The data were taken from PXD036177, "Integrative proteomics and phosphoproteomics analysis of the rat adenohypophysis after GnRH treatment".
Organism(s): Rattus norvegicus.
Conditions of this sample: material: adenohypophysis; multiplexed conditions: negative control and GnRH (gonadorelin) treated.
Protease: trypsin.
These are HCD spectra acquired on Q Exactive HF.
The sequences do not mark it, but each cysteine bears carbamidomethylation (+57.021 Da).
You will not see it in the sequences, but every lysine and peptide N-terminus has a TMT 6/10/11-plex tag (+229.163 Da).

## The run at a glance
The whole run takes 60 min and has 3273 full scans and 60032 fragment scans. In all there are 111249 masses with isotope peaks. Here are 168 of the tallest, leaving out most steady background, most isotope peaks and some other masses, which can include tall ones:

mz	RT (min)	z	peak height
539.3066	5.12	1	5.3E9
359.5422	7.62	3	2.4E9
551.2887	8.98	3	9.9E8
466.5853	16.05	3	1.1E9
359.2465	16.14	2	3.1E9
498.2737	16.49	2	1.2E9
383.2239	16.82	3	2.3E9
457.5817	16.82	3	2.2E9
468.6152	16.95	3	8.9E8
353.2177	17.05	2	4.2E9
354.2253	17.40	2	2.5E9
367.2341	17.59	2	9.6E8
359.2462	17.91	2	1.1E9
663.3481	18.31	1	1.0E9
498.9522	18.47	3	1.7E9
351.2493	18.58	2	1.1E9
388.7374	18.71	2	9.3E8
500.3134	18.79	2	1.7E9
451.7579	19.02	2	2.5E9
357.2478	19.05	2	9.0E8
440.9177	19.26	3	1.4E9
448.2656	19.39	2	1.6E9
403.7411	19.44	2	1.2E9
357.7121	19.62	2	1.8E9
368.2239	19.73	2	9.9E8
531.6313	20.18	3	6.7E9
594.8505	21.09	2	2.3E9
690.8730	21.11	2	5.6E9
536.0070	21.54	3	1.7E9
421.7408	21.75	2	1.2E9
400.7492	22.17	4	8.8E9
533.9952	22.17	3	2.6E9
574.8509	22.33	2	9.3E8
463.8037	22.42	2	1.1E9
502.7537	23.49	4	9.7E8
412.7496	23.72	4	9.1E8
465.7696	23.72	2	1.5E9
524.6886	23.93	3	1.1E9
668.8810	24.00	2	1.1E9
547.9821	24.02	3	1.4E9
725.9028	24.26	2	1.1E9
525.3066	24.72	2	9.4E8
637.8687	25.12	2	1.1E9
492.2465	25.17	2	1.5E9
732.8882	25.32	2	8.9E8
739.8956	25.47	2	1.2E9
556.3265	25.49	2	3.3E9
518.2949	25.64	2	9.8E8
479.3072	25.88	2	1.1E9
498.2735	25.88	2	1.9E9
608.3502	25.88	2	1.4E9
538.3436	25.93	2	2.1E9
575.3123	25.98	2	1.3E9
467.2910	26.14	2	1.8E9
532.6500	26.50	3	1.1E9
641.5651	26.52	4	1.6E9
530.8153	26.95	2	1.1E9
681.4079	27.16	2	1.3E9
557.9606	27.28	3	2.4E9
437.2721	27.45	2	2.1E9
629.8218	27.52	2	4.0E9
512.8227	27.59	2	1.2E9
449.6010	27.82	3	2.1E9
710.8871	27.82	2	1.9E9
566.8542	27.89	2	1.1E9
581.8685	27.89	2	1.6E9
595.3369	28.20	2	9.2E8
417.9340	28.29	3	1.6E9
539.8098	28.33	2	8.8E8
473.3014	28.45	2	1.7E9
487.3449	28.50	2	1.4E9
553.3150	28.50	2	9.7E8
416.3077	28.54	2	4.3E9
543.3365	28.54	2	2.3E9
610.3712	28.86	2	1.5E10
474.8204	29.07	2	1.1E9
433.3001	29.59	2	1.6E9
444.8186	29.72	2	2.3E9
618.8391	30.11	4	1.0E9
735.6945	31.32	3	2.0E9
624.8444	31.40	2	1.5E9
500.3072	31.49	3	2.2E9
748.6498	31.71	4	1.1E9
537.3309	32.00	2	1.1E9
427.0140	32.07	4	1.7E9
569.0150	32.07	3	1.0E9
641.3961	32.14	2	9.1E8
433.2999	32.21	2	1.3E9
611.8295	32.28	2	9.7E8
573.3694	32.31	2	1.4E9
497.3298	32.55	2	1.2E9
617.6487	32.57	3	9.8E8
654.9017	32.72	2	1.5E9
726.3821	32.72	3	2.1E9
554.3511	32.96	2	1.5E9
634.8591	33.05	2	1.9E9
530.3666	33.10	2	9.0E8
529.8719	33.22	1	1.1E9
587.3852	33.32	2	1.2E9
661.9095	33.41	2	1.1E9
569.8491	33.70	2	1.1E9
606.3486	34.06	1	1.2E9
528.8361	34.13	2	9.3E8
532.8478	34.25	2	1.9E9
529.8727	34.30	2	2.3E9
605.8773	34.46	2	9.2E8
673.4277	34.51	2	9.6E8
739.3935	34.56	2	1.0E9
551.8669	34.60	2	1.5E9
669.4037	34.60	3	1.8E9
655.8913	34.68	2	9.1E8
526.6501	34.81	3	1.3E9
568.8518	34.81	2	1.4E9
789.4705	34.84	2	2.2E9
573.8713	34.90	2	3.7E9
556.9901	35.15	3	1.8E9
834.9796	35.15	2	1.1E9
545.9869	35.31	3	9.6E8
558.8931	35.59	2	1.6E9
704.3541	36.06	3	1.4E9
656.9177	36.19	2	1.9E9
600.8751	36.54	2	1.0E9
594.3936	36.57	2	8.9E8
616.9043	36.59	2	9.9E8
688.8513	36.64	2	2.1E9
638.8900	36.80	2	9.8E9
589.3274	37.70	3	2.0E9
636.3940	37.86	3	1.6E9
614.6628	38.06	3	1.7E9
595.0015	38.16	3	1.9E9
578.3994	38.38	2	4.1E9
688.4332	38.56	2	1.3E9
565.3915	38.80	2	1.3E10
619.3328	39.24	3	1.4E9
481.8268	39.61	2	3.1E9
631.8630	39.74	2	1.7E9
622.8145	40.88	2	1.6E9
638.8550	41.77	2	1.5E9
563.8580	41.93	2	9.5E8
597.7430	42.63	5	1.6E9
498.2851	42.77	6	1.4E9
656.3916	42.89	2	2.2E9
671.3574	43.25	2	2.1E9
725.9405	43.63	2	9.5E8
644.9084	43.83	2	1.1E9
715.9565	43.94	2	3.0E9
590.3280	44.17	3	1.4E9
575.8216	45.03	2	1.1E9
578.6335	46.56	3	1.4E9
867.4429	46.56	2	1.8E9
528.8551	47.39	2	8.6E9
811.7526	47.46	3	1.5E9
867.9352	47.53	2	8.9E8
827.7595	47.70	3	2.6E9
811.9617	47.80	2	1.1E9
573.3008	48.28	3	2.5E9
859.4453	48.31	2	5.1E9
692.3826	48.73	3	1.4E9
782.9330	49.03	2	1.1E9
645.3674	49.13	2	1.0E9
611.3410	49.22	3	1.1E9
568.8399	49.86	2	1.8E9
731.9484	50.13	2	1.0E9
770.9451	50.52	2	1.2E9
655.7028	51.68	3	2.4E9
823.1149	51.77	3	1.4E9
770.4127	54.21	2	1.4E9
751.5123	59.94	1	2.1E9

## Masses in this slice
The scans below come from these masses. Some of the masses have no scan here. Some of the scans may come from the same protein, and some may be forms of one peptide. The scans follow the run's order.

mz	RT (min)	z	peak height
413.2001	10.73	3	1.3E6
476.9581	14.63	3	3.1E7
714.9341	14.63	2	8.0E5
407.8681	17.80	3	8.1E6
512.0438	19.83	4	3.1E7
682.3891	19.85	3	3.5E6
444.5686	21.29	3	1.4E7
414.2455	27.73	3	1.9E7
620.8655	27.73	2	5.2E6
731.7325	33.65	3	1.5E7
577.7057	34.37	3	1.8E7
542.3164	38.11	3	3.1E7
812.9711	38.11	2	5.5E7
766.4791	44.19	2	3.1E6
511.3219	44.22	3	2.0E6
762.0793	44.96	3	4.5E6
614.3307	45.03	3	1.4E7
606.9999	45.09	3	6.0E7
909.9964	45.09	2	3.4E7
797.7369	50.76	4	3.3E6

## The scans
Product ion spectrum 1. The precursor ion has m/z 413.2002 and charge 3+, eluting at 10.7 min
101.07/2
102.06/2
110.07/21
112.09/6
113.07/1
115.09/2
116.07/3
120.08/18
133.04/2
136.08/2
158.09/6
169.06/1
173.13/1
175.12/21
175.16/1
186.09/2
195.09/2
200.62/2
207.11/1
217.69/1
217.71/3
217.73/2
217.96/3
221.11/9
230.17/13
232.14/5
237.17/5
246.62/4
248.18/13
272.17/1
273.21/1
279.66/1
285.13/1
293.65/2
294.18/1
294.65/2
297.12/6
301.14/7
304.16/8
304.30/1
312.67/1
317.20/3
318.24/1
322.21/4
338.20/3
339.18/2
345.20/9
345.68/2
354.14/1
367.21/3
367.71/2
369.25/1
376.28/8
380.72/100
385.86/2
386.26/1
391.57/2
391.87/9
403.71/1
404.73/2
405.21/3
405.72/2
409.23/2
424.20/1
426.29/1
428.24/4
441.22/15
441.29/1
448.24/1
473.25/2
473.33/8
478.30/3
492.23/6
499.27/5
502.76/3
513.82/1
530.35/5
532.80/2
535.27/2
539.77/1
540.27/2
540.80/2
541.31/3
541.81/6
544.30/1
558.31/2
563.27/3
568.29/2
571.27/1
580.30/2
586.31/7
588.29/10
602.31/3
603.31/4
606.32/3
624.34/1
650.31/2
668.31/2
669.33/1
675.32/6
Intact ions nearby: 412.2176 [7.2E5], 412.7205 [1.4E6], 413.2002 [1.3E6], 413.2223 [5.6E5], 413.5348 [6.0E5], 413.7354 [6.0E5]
Matched peaks: 175.12 (y1+), 304.16 (y2+), 441.22 (y3+), 221.11 (y3++), 588.29 (y4+), 294.65 (y4++), 675.32 (y5+), 345.20 (b1+), 492.23 (b2+), 563.27 (b3+), 650.31 (b4+), 158.09 (y1-NH3+), 424.20 (y3-NH3+), 571.27 (y4-NH3+), 428.24 (b2-CH4SO+), 499.27 (b3-CH4SO+), 586.31 (b4-CH4SO+), 317.20 (a1+), 535.27 (a3+), 391.87 (p-CH4SO+++), 102.06 (imm. E), 110.07 (imm. H), 112.09 (imm. R-NH3), 120.08 (imm. F), 230.17 (tag ion)
Peptide call: DM[Oxidation]ASFHER
Posterior probability: 99%
From: Malic enzyme (Me3, A0A0G2K4C6)

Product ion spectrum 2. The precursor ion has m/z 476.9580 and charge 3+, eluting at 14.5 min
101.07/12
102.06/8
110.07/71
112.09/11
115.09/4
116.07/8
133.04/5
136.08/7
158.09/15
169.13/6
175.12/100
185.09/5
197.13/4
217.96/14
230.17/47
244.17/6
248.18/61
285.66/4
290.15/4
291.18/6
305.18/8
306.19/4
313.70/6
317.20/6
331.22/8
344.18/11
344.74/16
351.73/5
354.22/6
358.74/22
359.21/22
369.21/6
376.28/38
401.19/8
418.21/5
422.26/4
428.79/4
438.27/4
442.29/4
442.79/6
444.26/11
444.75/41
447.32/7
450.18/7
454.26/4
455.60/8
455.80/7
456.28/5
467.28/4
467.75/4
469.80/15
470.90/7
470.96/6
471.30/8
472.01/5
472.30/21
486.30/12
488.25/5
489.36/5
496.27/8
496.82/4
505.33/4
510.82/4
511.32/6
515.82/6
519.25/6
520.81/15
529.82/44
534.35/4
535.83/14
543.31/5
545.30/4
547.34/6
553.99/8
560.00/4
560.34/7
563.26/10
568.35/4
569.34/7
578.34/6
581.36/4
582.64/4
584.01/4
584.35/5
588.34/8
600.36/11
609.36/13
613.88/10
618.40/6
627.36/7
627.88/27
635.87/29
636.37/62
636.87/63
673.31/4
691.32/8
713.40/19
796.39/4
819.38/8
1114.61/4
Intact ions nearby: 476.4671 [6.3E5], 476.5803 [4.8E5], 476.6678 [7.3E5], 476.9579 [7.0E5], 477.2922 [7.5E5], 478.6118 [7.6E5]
Matched peaks: 175.12 (y1+), 545.30 (y5+), 713.40 (y7+), 535.83 (y8++), 359.21 (b1+), 358.74 (b2++), 442.79 (b4++), 486.30 (b5++), 529.82 (b6++), 578.34 (b7++), 627.88 (b8++), 158.09 (y1-NH3+), 354.22 (y3-NH3+), 520.81 (b6-H2O++), 569.34 (b7-H2O++), 331.22 (a1+), 470.96 (p-H2O+++), 102.06 (imm. E), 112.09 (imm. R-NH3), 230.17 (tag ion)
Peptide call: EKPASSPVR
Posterior probability: 99%
From: MAP kinase-activating death domain protein (Madd, O08873)

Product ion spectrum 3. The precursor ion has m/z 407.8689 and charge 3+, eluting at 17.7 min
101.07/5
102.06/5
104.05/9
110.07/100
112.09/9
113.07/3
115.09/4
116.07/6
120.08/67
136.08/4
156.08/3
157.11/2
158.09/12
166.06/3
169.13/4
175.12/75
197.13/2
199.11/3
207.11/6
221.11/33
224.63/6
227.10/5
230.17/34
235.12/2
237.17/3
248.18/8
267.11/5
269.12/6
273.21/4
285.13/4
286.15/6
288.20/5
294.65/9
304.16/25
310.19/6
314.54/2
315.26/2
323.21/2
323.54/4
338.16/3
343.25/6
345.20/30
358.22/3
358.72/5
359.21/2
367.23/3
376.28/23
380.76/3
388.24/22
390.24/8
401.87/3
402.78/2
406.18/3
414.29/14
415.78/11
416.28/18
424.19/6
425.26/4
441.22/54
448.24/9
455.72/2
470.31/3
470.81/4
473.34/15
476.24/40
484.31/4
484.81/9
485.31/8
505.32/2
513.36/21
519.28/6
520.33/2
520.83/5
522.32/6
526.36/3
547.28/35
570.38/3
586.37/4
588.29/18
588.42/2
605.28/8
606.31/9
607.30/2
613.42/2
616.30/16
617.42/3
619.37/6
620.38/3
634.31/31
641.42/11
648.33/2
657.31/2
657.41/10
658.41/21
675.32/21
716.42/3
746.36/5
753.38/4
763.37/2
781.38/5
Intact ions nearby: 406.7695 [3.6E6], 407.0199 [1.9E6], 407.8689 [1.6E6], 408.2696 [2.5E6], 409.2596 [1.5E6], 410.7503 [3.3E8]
Relative to scan 1, this peptide measures about 15.99 Da lighter. The peaks in common include scan 1's b1+, y1+, y2+, y3+, y3++, y4+, y4++ and y5+. Moved by the same mass: that scan's b2+ to 476.24, b3+ to 547.28, b4+ to 634.31.
Matched peaks: 175.12 (y1+), 304.16 (y2+), 441.22 (y3+), 221.11 (y3++), 588.29 (y4+), 294.65 (y4++), 675.32 (y5+), 338.16 (y5++), 746.36 (y6+), 345.20 (b1+), 476.24 (b2+), 547.28 (b3+), 634.31 (b4+), 781.38 (b5+), 157.11 (y1-H2O+), 158.09 (y1-NH3+), 286.15 (y2-H2O+), 424.19 (y3-NH3+), 657.31 (y5-H2O+), 616.30 (b4-H2O+), 763.37 (b5-H2O+), 448.24 (a2+), 519.28 (a3+), 606.31 (a4+), 753.38 (a5+), 401.87 (p-H2O+++), 267.11 (internal HE), 285.13 (internal FH), 102.06 (imm. E), 104.05 (imm. M), 110.07 (imm. H), 112.09 (imm. R-NH3), 120.08 (imm. F), 230.17 (tag ion)
Peptide call: DMASFHER
Posterior probability: 99%
From: Malic enzyme (Me3, A0A0G2K4C6)

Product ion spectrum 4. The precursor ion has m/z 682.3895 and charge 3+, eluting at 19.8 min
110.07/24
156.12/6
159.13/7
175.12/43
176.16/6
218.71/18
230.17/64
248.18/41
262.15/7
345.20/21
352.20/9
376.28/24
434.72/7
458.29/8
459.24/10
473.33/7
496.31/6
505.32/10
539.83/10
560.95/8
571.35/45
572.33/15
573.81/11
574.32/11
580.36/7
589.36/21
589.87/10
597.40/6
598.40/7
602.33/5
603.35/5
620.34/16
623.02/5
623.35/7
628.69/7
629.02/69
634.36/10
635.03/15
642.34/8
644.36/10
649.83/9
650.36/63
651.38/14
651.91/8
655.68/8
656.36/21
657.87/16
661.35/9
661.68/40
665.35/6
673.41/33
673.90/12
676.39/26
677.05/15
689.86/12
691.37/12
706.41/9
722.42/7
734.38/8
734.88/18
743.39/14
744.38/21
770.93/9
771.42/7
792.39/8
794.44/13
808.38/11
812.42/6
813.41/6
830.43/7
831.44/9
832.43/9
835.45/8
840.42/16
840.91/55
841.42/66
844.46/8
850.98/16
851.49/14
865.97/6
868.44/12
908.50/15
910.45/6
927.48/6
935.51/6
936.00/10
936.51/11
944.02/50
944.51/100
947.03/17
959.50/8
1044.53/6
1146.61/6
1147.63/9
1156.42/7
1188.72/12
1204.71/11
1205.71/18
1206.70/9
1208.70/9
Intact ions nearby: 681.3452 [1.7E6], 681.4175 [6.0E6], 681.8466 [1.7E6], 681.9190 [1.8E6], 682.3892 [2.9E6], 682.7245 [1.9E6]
Matched peaks: 376.28 (y1+), 505.32 (y2+), 634.36 (y3+), 496.31 (y4++), 539.83 (y5++), 589.36 (y6++), 722.42 (y8++), 794.44 (y10++), 850.98 (y11++), 345.20 (b1+), 458.29 (b2+), 602.33 (b4+), 868.44 (b6+), 434.72 (b6++), 706.41 (b9++), 770.93 (b10++), 835.45 (b11++), 580.36 (y6-H2O++), 676.39 (p-H2O+++), 110.07 (imm. H), 230.17 (tag ion)
Peptide call: DLGSHEVSKEEK
Posterior probability: 99%
From: von Willebrand factor A domain-containing protein 5A (Vwa5a, Q75WE7)

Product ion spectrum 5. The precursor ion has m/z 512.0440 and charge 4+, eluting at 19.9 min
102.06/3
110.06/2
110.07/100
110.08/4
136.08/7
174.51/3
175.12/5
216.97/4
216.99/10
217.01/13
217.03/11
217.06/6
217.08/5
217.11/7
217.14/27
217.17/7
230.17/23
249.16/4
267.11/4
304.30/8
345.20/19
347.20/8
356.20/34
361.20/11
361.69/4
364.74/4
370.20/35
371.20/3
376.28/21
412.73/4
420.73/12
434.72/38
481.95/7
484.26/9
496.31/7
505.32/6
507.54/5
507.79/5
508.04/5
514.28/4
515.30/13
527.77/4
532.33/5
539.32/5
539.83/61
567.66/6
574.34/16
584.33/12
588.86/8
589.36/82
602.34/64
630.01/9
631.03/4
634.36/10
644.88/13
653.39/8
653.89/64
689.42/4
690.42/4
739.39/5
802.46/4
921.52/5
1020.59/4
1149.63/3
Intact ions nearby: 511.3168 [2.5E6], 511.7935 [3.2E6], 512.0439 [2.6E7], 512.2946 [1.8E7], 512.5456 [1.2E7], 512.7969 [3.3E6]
The same neutral mass as scan 4, in a different charge state and at about the same time. Shared peaks include scan 4's b4+, b6++, y1+, y2+, y3+, y4++, y5++ and y6++.
Matched peaks: 376.28 (y1+), 505.32 (y2+), 634.36 (y3+), 496.31 (y4++), 539.83 (y5++), 589.36 (y6++), 653.89 (y7++), 481.95 (y8+++), 567.66 (y11+++), 345.20 (b1+), 515.30 (b3+), 602.34 (b4+), 739.39 (b5+), 370.20 (b5++), 434.72 (b6++), 484.26 (b7++), 527.77 (b8++), 514.28 (b10+++), 644.88 (y7-H2O++), 584.33 (b4-H2O+), 361.20 (b5-H2O++), 574.34 (a4+), 507.54 (p-H2O++++), 507.79 (p-NH3++++), 267.11 (internal HE), 102.06 (imm. E), 110.07 (imm. H), 230.17 (tag ion)
Peptide call: DLGSHEVSKEEK
Posterior probability: 99%
From: von Willebrand factor A domain-containing protein 5A (Vwa5a, Q75WE7)

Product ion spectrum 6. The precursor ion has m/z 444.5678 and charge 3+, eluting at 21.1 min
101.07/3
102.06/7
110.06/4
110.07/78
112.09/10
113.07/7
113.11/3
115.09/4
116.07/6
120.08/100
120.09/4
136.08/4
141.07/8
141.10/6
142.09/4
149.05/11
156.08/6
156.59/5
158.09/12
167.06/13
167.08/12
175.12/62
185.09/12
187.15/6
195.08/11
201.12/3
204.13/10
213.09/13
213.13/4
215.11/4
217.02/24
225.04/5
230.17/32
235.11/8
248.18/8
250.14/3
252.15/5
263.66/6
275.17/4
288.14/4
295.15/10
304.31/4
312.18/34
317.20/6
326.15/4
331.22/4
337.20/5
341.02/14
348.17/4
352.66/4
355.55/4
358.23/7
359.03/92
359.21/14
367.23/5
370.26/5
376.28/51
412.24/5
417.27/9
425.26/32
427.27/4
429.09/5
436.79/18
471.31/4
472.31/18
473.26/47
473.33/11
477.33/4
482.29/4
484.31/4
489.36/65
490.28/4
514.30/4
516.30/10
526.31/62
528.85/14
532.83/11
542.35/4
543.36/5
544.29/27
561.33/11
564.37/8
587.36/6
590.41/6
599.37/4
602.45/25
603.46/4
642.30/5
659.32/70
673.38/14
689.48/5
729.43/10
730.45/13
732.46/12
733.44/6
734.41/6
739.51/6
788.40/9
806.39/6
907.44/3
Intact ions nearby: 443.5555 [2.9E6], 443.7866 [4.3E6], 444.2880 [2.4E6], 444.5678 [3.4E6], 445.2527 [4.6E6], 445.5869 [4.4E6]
Matched peaks: 175.12 (y1+), 312.18 (y2+), 156.59 (y2++), 425.26 (y3+), 213.13 (y3++), 526.31 (y4+), 263.66 (y4++), 673.38 (y5+), 337.20 (y5++), 788.40 (y6+), 359.21 (b1+), 473.26 (b2+), 544.29 (b3+), 659.32 (b4+), 806.39 (b5+), 907.44 (b6+), 158.09 (y1-NH3+), 295.15 (y2-NH3+), 642.30 (b4-NH3+), 331.22 (a1+), 516.30 (a3+), 102.06 (imm. E), 110.07 (imm. H), 112.09 (imm. R-NH3), 120.08 (imm. F), 230.17 (tag ion)
Peptide call: ENAN[Deamidated]FTIHR
Posterior probability: 99%
From: von Willebrand factor A domain-containing protein 5A (Vwa5a, Q75WE7)

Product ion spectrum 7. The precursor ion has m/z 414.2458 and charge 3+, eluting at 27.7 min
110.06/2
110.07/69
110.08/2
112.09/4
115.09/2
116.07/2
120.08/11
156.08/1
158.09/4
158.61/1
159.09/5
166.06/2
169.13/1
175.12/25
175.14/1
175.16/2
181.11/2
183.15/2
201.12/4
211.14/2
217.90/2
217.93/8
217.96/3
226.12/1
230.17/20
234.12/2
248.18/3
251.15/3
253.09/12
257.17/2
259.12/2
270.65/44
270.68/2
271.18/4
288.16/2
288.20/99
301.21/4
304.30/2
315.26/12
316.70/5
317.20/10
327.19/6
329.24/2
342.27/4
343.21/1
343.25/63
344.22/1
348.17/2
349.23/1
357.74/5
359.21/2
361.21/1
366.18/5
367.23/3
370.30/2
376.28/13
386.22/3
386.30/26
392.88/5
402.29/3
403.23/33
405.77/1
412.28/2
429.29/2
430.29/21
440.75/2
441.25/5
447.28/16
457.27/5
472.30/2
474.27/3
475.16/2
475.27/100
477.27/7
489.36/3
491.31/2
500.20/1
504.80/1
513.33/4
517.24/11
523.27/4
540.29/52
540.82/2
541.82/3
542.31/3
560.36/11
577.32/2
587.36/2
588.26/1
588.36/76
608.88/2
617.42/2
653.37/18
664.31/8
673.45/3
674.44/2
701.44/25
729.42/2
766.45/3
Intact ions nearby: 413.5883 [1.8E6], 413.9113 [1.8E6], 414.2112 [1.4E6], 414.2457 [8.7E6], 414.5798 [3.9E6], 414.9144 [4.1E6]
Matched peaks: 175.12 (y1+), 288.20 (y2+), 403.23 (y3+), 540.29 (y4+), 270.65 (y4++), 653.37 (y5+), 327.19 (y5++), 766.45 (y6+), 317.20 (b1+), 475.27 (b3+), 588.36 (b4+), 701.44 (b5+), 477.27 (b7++), 158.09 (y1-NH3+), 271.18 (y2-NH3+), 457.27 (b3-H2O+), 447.28 (a3+), 560.36 (a4+), 673.45 (a5+), 251.15 (internal LH), 253.09 (internal HD), 366.18 (internal LHD), 110.07 (imm. H), 112.09 (imm. R-NH3), 230.17 (tag ion)
Peptide call: SSALLHDLR
Posterior probability: 99%
From: MAP kinase-activating death domain protein (Madd, O08873)

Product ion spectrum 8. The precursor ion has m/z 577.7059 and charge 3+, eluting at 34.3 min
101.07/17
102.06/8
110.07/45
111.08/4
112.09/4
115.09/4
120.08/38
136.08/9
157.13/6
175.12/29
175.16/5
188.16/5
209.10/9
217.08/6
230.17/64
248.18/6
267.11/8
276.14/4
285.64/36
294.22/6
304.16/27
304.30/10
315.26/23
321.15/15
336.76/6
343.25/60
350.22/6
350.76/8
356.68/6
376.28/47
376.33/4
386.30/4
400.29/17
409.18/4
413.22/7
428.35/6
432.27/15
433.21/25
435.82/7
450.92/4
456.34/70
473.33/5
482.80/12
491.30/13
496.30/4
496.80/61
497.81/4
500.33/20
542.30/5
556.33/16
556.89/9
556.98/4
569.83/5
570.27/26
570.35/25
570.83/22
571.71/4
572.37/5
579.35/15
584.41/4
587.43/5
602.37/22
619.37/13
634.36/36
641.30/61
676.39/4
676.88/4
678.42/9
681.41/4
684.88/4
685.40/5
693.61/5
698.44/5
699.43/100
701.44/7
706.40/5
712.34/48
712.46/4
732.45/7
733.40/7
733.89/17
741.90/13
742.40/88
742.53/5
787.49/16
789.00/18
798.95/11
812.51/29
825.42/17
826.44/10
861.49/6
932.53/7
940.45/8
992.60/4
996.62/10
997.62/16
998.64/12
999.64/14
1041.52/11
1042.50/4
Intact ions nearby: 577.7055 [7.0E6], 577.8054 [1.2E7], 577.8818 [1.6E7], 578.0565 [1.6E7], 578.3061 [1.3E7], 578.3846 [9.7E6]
Matched peaks: 376.28 (y1+), 491.30 (y2+), 619.37 (y3+), 732.45 (y4+), 861.49 (y5+), 932.53 (y6+), 587.43 (b1+), 294.22 (b1++), 350.76 (b2++), 400.29 (b3++), 435.82 (b4++), 999.64 (b5+), 500.33 (b5++), 556.89 (b6++), 678.42 (b8++), 571.71 (p-H2O+++), 101.07 (imm. Q), 102.06 (imm. E), 230.17 (tag ion)
Peptide call: KIVAELQDK
Posterior probability: 90%
From: von Willebrand factor A domain-containing protein 5A (Vwa5a, Q75WE7)
Looks chimeric with: KFEEFQTDLAAHEER, charge 4, m/z 577.81; its peaks: 175.12 (y1+), 304.16 (y2+), 433.21 (y3+), 570.27 (y4+), 641.30 (y5+), 712.34 (y6+), 940.45 (y8+)

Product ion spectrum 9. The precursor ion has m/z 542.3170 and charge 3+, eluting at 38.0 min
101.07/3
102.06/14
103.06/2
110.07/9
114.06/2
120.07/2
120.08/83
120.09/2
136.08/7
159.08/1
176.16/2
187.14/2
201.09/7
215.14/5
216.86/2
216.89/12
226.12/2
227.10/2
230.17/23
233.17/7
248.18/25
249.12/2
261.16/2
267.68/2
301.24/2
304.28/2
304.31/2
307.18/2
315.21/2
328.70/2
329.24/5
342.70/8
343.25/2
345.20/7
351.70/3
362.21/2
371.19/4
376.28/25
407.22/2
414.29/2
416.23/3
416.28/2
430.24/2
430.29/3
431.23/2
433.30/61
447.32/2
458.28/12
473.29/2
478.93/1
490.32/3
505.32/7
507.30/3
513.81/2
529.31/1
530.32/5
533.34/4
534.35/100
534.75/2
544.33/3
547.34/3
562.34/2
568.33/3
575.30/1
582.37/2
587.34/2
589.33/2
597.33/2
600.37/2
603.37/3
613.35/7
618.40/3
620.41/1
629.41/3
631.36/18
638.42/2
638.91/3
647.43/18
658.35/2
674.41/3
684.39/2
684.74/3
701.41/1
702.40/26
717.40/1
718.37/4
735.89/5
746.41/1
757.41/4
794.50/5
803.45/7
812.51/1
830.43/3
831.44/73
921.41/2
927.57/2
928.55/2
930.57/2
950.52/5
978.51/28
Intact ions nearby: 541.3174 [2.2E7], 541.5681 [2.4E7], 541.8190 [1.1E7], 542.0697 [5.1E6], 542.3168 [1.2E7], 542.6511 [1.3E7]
Matched peaks: 376.28 (y1+), 433.30 (y2+), 534.35 (y3+), 267.68 (y3++), 647.43 (y4+), 794.50 (y5+), 329.24 (b1+), 473.29 (b3+), 530.32 (b4+), 631.36 (b5+), 702.40 (b6+), 831.44 (b7+), 978.51 (b8+), 315.21 (y4-H2O++), 613.35 (b5-H2O+), 684.39 (b6-H2O+), 301.24 (a1+), 603.37 (a5+), 674.41 (a6+), 803.45 (a7+), 950.52 (a8+), 159.08 (internal GT), 187.14 (internal IT-CO), 201.09 (internal AE), 215.14 (internal IT), 233.17 (internal FI-CO), 261.16 (internal FI), 362.21 (internal FIT), 102.06 (imm. E), 120.08 (imm. F), 230.17 (tag ion)
Peptide call: VSGGTAEFITGK
Posterior probability: 99%
From: von Willebrand factor A domain-containing protein 5A (Vwa5a, Q75WE7)

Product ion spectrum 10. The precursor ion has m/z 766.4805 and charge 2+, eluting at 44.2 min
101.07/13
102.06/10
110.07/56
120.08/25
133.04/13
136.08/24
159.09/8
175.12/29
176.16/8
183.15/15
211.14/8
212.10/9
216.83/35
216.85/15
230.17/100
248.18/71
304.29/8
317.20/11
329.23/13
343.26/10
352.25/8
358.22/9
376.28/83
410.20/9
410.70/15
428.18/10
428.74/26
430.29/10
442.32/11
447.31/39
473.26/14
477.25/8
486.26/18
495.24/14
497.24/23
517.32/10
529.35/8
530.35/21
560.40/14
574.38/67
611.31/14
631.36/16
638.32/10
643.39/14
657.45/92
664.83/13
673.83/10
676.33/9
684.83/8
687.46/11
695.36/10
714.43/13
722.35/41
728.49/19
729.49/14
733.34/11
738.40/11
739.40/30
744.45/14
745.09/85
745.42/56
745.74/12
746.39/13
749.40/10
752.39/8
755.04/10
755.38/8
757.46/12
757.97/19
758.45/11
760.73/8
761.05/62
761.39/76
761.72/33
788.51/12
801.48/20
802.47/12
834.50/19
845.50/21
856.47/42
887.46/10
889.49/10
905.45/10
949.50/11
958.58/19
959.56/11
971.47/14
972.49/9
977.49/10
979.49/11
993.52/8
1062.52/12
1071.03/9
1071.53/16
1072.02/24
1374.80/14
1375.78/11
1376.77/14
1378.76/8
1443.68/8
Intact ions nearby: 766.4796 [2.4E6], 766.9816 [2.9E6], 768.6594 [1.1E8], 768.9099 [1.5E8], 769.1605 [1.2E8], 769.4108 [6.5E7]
Matched peaks: 376.28 (y1+), 574.38 (y3+), 687.46 (y4+), 788.51 (y5+), 317.20 (b1+), 430.29 (b2+), 517.32 (b3+), 631.36 (b4+), 744.45 (b5+), 845.50 (b6+), 958.58 (b7+), 757.97 (p-NH3++), 230.17 (tag ion)
Peptide call: SLSNLTLPTK
Posterior probability: 90%
From: MAP kinase-activating death domain protein (Madd, O08873)

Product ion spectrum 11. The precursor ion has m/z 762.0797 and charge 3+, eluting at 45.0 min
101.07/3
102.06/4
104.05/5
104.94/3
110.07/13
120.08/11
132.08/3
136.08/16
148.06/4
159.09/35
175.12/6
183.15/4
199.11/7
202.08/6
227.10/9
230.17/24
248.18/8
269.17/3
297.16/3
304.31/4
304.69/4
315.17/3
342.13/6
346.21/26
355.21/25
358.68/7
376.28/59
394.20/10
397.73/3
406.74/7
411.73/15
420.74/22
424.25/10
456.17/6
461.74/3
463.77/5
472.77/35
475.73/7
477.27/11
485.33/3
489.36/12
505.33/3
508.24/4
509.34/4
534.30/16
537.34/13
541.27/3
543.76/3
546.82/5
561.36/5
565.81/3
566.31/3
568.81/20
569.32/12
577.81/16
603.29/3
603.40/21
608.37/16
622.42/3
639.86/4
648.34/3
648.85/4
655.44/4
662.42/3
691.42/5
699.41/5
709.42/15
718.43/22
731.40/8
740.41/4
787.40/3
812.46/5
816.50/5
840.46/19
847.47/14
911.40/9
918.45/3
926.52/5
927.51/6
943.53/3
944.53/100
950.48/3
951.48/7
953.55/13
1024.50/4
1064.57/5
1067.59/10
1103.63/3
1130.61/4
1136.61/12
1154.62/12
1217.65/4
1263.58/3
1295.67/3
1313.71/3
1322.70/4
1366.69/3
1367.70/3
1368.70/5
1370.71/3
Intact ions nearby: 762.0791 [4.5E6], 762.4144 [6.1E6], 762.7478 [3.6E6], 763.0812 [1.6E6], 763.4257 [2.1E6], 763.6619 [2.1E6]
Matched peaks: 376.28 (y1+), 489.36 (y2+), 603.40 (y3+), 718.43 (y4+), 847.47 (y5+), 944.53 (y6+), 472.77 (y6++), 1130.61 (y7+), 565.81 (y7++), 1217.65 (y8+), 424.25 (b2+), 537.34 (b3+), 269.17 (b3++), 608.37 (b4+), 304.69 (b4++), 709.42 (b5+), 355.21 (b5++), 840.46 (b6+), 420.74 (b6++), 953.55 (b7+), 477.27 (b7++), 1067.59 (b8+), 534.30 (b8++), 1154.62 (b9+), 577.81 (b9++), 926.52 (y6-H2O+), 927.51 (y6-NH3+), 463.77 (y6-H2O++), 691.42 (b5-H2O+), 346.21 (b5-H2O++), 411.73 (b6-H2O++), 1136.61 (b9-H2O+), 568.81 (b9-H2O++), 1322.70 (b10-H2O+), 509.34 (a3+), 199.11 (internal PE-CO), 202.08 (internal NS), 227.10 (internal PE), 297.16 (internal LNS-H2O), 315.17 (internal LNS), 342.13 (internal PED), 456.17 (internal PEDN), 102.06 (imm. E), 104.05 (imm. M), 110.07 (imm. H), 159.09 (imm. W), 230.17 (tag ion), 566.31 (y7++ iso1)
Peptide call: GHIATMLNSWPEDNIK
Posterior probability: 99%
From: Malic enzyme (Me3, A0A0G2K4C6)

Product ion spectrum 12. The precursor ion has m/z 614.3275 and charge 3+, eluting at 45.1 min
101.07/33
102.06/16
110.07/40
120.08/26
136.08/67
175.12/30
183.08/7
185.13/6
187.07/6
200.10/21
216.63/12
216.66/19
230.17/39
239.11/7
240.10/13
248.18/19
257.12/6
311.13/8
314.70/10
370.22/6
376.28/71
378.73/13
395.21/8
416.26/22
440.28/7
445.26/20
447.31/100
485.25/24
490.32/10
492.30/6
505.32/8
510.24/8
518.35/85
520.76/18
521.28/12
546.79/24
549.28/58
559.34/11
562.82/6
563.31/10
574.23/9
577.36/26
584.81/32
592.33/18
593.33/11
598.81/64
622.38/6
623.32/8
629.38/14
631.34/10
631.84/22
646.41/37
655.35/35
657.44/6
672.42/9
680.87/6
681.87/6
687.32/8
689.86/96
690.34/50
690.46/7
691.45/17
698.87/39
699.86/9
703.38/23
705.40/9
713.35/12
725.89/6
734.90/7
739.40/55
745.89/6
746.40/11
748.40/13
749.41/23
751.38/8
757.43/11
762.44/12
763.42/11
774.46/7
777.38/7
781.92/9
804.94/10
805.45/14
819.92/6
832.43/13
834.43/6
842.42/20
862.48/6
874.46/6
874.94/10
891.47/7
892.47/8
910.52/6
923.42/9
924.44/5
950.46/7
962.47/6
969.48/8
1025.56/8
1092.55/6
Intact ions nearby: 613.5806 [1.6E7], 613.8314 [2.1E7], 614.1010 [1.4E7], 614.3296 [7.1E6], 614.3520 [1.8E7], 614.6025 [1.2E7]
Matched peaks: -
Peptide call: unassigned

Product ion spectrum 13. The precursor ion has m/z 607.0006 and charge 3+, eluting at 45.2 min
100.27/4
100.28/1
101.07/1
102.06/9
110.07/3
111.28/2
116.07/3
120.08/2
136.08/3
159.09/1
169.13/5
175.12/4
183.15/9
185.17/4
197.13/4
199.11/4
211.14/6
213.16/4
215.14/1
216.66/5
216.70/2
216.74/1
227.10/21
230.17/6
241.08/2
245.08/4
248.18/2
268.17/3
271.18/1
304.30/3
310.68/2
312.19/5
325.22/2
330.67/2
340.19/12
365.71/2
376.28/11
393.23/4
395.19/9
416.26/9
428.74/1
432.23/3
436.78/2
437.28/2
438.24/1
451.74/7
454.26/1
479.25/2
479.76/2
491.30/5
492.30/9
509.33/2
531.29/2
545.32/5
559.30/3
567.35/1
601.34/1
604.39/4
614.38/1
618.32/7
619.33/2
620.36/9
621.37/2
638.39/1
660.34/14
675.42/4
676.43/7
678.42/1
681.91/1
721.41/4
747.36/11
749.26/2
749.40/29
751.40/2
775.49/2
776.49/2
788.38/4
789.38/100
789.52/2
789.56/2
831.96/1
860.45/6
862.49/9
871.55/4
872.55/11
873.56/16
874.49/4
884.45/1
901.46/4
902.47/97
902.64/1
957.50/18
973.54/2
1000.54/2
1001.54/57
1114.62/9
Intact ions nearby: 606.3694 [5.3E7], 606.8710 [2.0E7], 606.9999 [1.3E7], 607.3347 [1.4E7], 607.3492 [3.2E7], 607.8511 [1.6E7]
Matched peaks: 175.12 (y1+), 416.26 (y4+), 531.29 (y5+), 618.32 (y6+), 747.36 (y7+), 860.45 (y8+), 957.50 (y9+), 479.25 (y9++), 393.23 (b1+), 492.30 (b2+), 620.36 (b3+), 749.40 (b4+), 862.49 (b5+), 271.18 (y2-NH3+), 721.41 (a4+), 101.07 (imm. Q), 102.06 (imm. E), 136.08 (imm. Y), 230.17 (tag ion), 479.76 (y9++ iso1)
Peptide call: YVQELPLESDGALR
Posterior probability: 99%
From: von Willebrand factor A domain-containing protein 5A (Vwa5a, Q75WE7)

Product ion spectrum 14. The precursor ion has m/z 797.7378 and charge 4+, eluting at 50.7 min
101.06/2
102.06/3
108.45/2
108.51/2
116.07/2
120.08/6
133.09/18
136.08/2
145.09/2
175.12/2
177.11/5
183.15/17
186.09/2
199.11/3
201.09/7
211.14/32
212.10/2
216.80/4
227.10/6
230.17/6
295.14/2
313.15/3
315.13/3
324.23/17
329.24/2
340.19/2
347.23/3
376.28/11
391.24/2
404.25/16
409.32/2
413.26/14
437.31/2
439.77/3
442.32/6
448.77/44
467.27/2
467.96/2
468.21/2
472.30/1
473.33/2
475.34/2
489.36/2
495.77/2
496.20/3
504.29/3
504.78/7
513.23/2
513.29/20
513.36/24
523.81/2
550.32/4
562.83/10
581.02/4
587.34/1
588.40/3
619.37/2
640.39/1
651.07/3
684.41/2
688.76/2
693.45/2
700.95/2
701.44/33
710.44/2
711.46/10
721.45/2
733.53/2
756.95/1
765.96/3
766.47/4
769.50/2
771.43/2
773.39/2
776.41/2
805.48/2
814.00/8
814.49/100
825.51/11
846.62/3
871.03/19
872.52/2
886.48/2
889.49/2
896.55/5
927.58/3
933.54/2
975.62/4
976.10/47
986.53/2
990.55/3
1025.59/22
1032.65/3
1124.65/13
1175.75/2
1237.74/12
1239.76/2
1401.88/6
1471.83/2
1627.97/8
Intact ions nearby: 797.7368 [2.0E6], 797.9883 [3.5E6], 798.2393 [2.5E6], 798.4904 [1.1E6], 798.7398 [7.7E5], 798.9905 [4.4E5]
Matched peaks: 376.28 (y1+), 733.53 (y2+), 846.62 (y3+), 588.40 (y6++), 1401.88 (y8+), 701.44 (y8++), 467.96 (y8+++), 765.96 (y9++), 1627.97 (y10+), 814.49 (y10++), 871.03 (y11++), 581.02 (y11+++), 927.58 (y12++), 976.10 (y13++), 651.07 (y13+++), 1032.65 (y14++), 688.76 (y14+++), 329.24 (b1+), 442.32 (b2+), 513.36 (b3+), 711.46 (b5+), 825.51 (b6+), 896.55 (b7+), 1025.59 (b8+), 1124.65 (b9+), 1237.74 (b10+), 756.95 (y9-H2O++), 805.48 (y10-H2O++), 693.45 (b5-H2O+), 183.15 (internal LP-CO), 186.09 (internal NA), 199.11 (internal PT), 201.09 (internal AE), 211.14 (internal LP), 227.10 (internal PE), 295.14 (internal PTN-H2O), 313.15 (internal PTN), 315.13 (internal NAE), 324.23 (internal LPI), 340.19 (internal LPE), 437.31 (internal LPIL), 550.32 (internal PILPE), 102.06 (imm. E), 230.17 (tag ion), 766.47 (y9++ iso1)
Peptide call: VIAPTNAEVLPILPEPESLELKK
Posterior probability: 99%
From: MAP kinase-activating death domain protein (Madd, O08873)

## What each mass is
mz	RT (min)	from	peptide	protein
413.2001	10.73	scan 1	DM[Oxidation]ASFHER	Me3
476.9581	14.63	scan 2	EKPASSPVR	Madd
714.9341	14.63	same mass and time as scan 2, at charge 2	EKPASSPVR	Madd
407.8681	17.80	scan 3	DMASFHER	Me3
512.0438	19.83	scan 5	DLGSHEVSKEEK	Vwa5a
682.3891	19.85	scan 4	DLGSHEVSKEEK	Vwa5a
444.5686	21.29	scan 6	ENAN[Deamidated]FTIHR	Vwa5a
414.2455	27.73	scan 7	SSALLHDLR	Madd
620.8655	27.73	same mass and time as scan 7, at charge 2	SSALLHDLR	Madd
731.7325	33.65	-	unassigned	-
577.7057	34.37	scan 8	KIVAELQDK	Vwa5a
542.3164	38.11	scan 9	VSGGTAEFITGK	Vwa5a
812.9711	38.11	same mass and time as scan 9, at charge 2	VSGGTAEFITGK	Vwa5a
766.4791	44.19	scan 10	SLSNLTLPTK	Madd
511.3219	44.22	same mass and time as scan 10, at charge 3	SLSNLTLPTK	Madd
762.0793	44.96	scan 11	GHIATMLNSWPEDNIK	Me3
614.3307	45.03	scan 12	unassigned	-
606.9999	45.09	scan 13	YVQELPLESDGALR	Vwa5a
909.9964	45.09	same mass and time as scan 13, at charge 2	YVQELPLESDGALR	Vwa5a
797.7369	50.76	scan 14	VIAPTNAEVLPILPEPESLELKK	Madd

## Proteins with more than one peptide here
- Scans 1, 3 and 11: 2 peptides of Malic enzyme (Me3, A0A0G2K4C6). These scans cover residues 166-181 and 482-489 of its 658 residues.
- Scans 2, 7, 10 and 14: 4 peptides of MAP kinase-activating death domain protein (Madd, O08873). These scans cover residues 236-244, 403-425, 861-870 and 1220-1228 of its 1602 residues.
- Scans 4, 5, 6, 8, 9 and 13: 5 peptides of von Willebrand factor A domain-containing protein 5A (Vwa5a, Q75WE7). These scans cover residues 72-80, 129-142, 436-447, 539-547 and 558-569 of its 822 residues.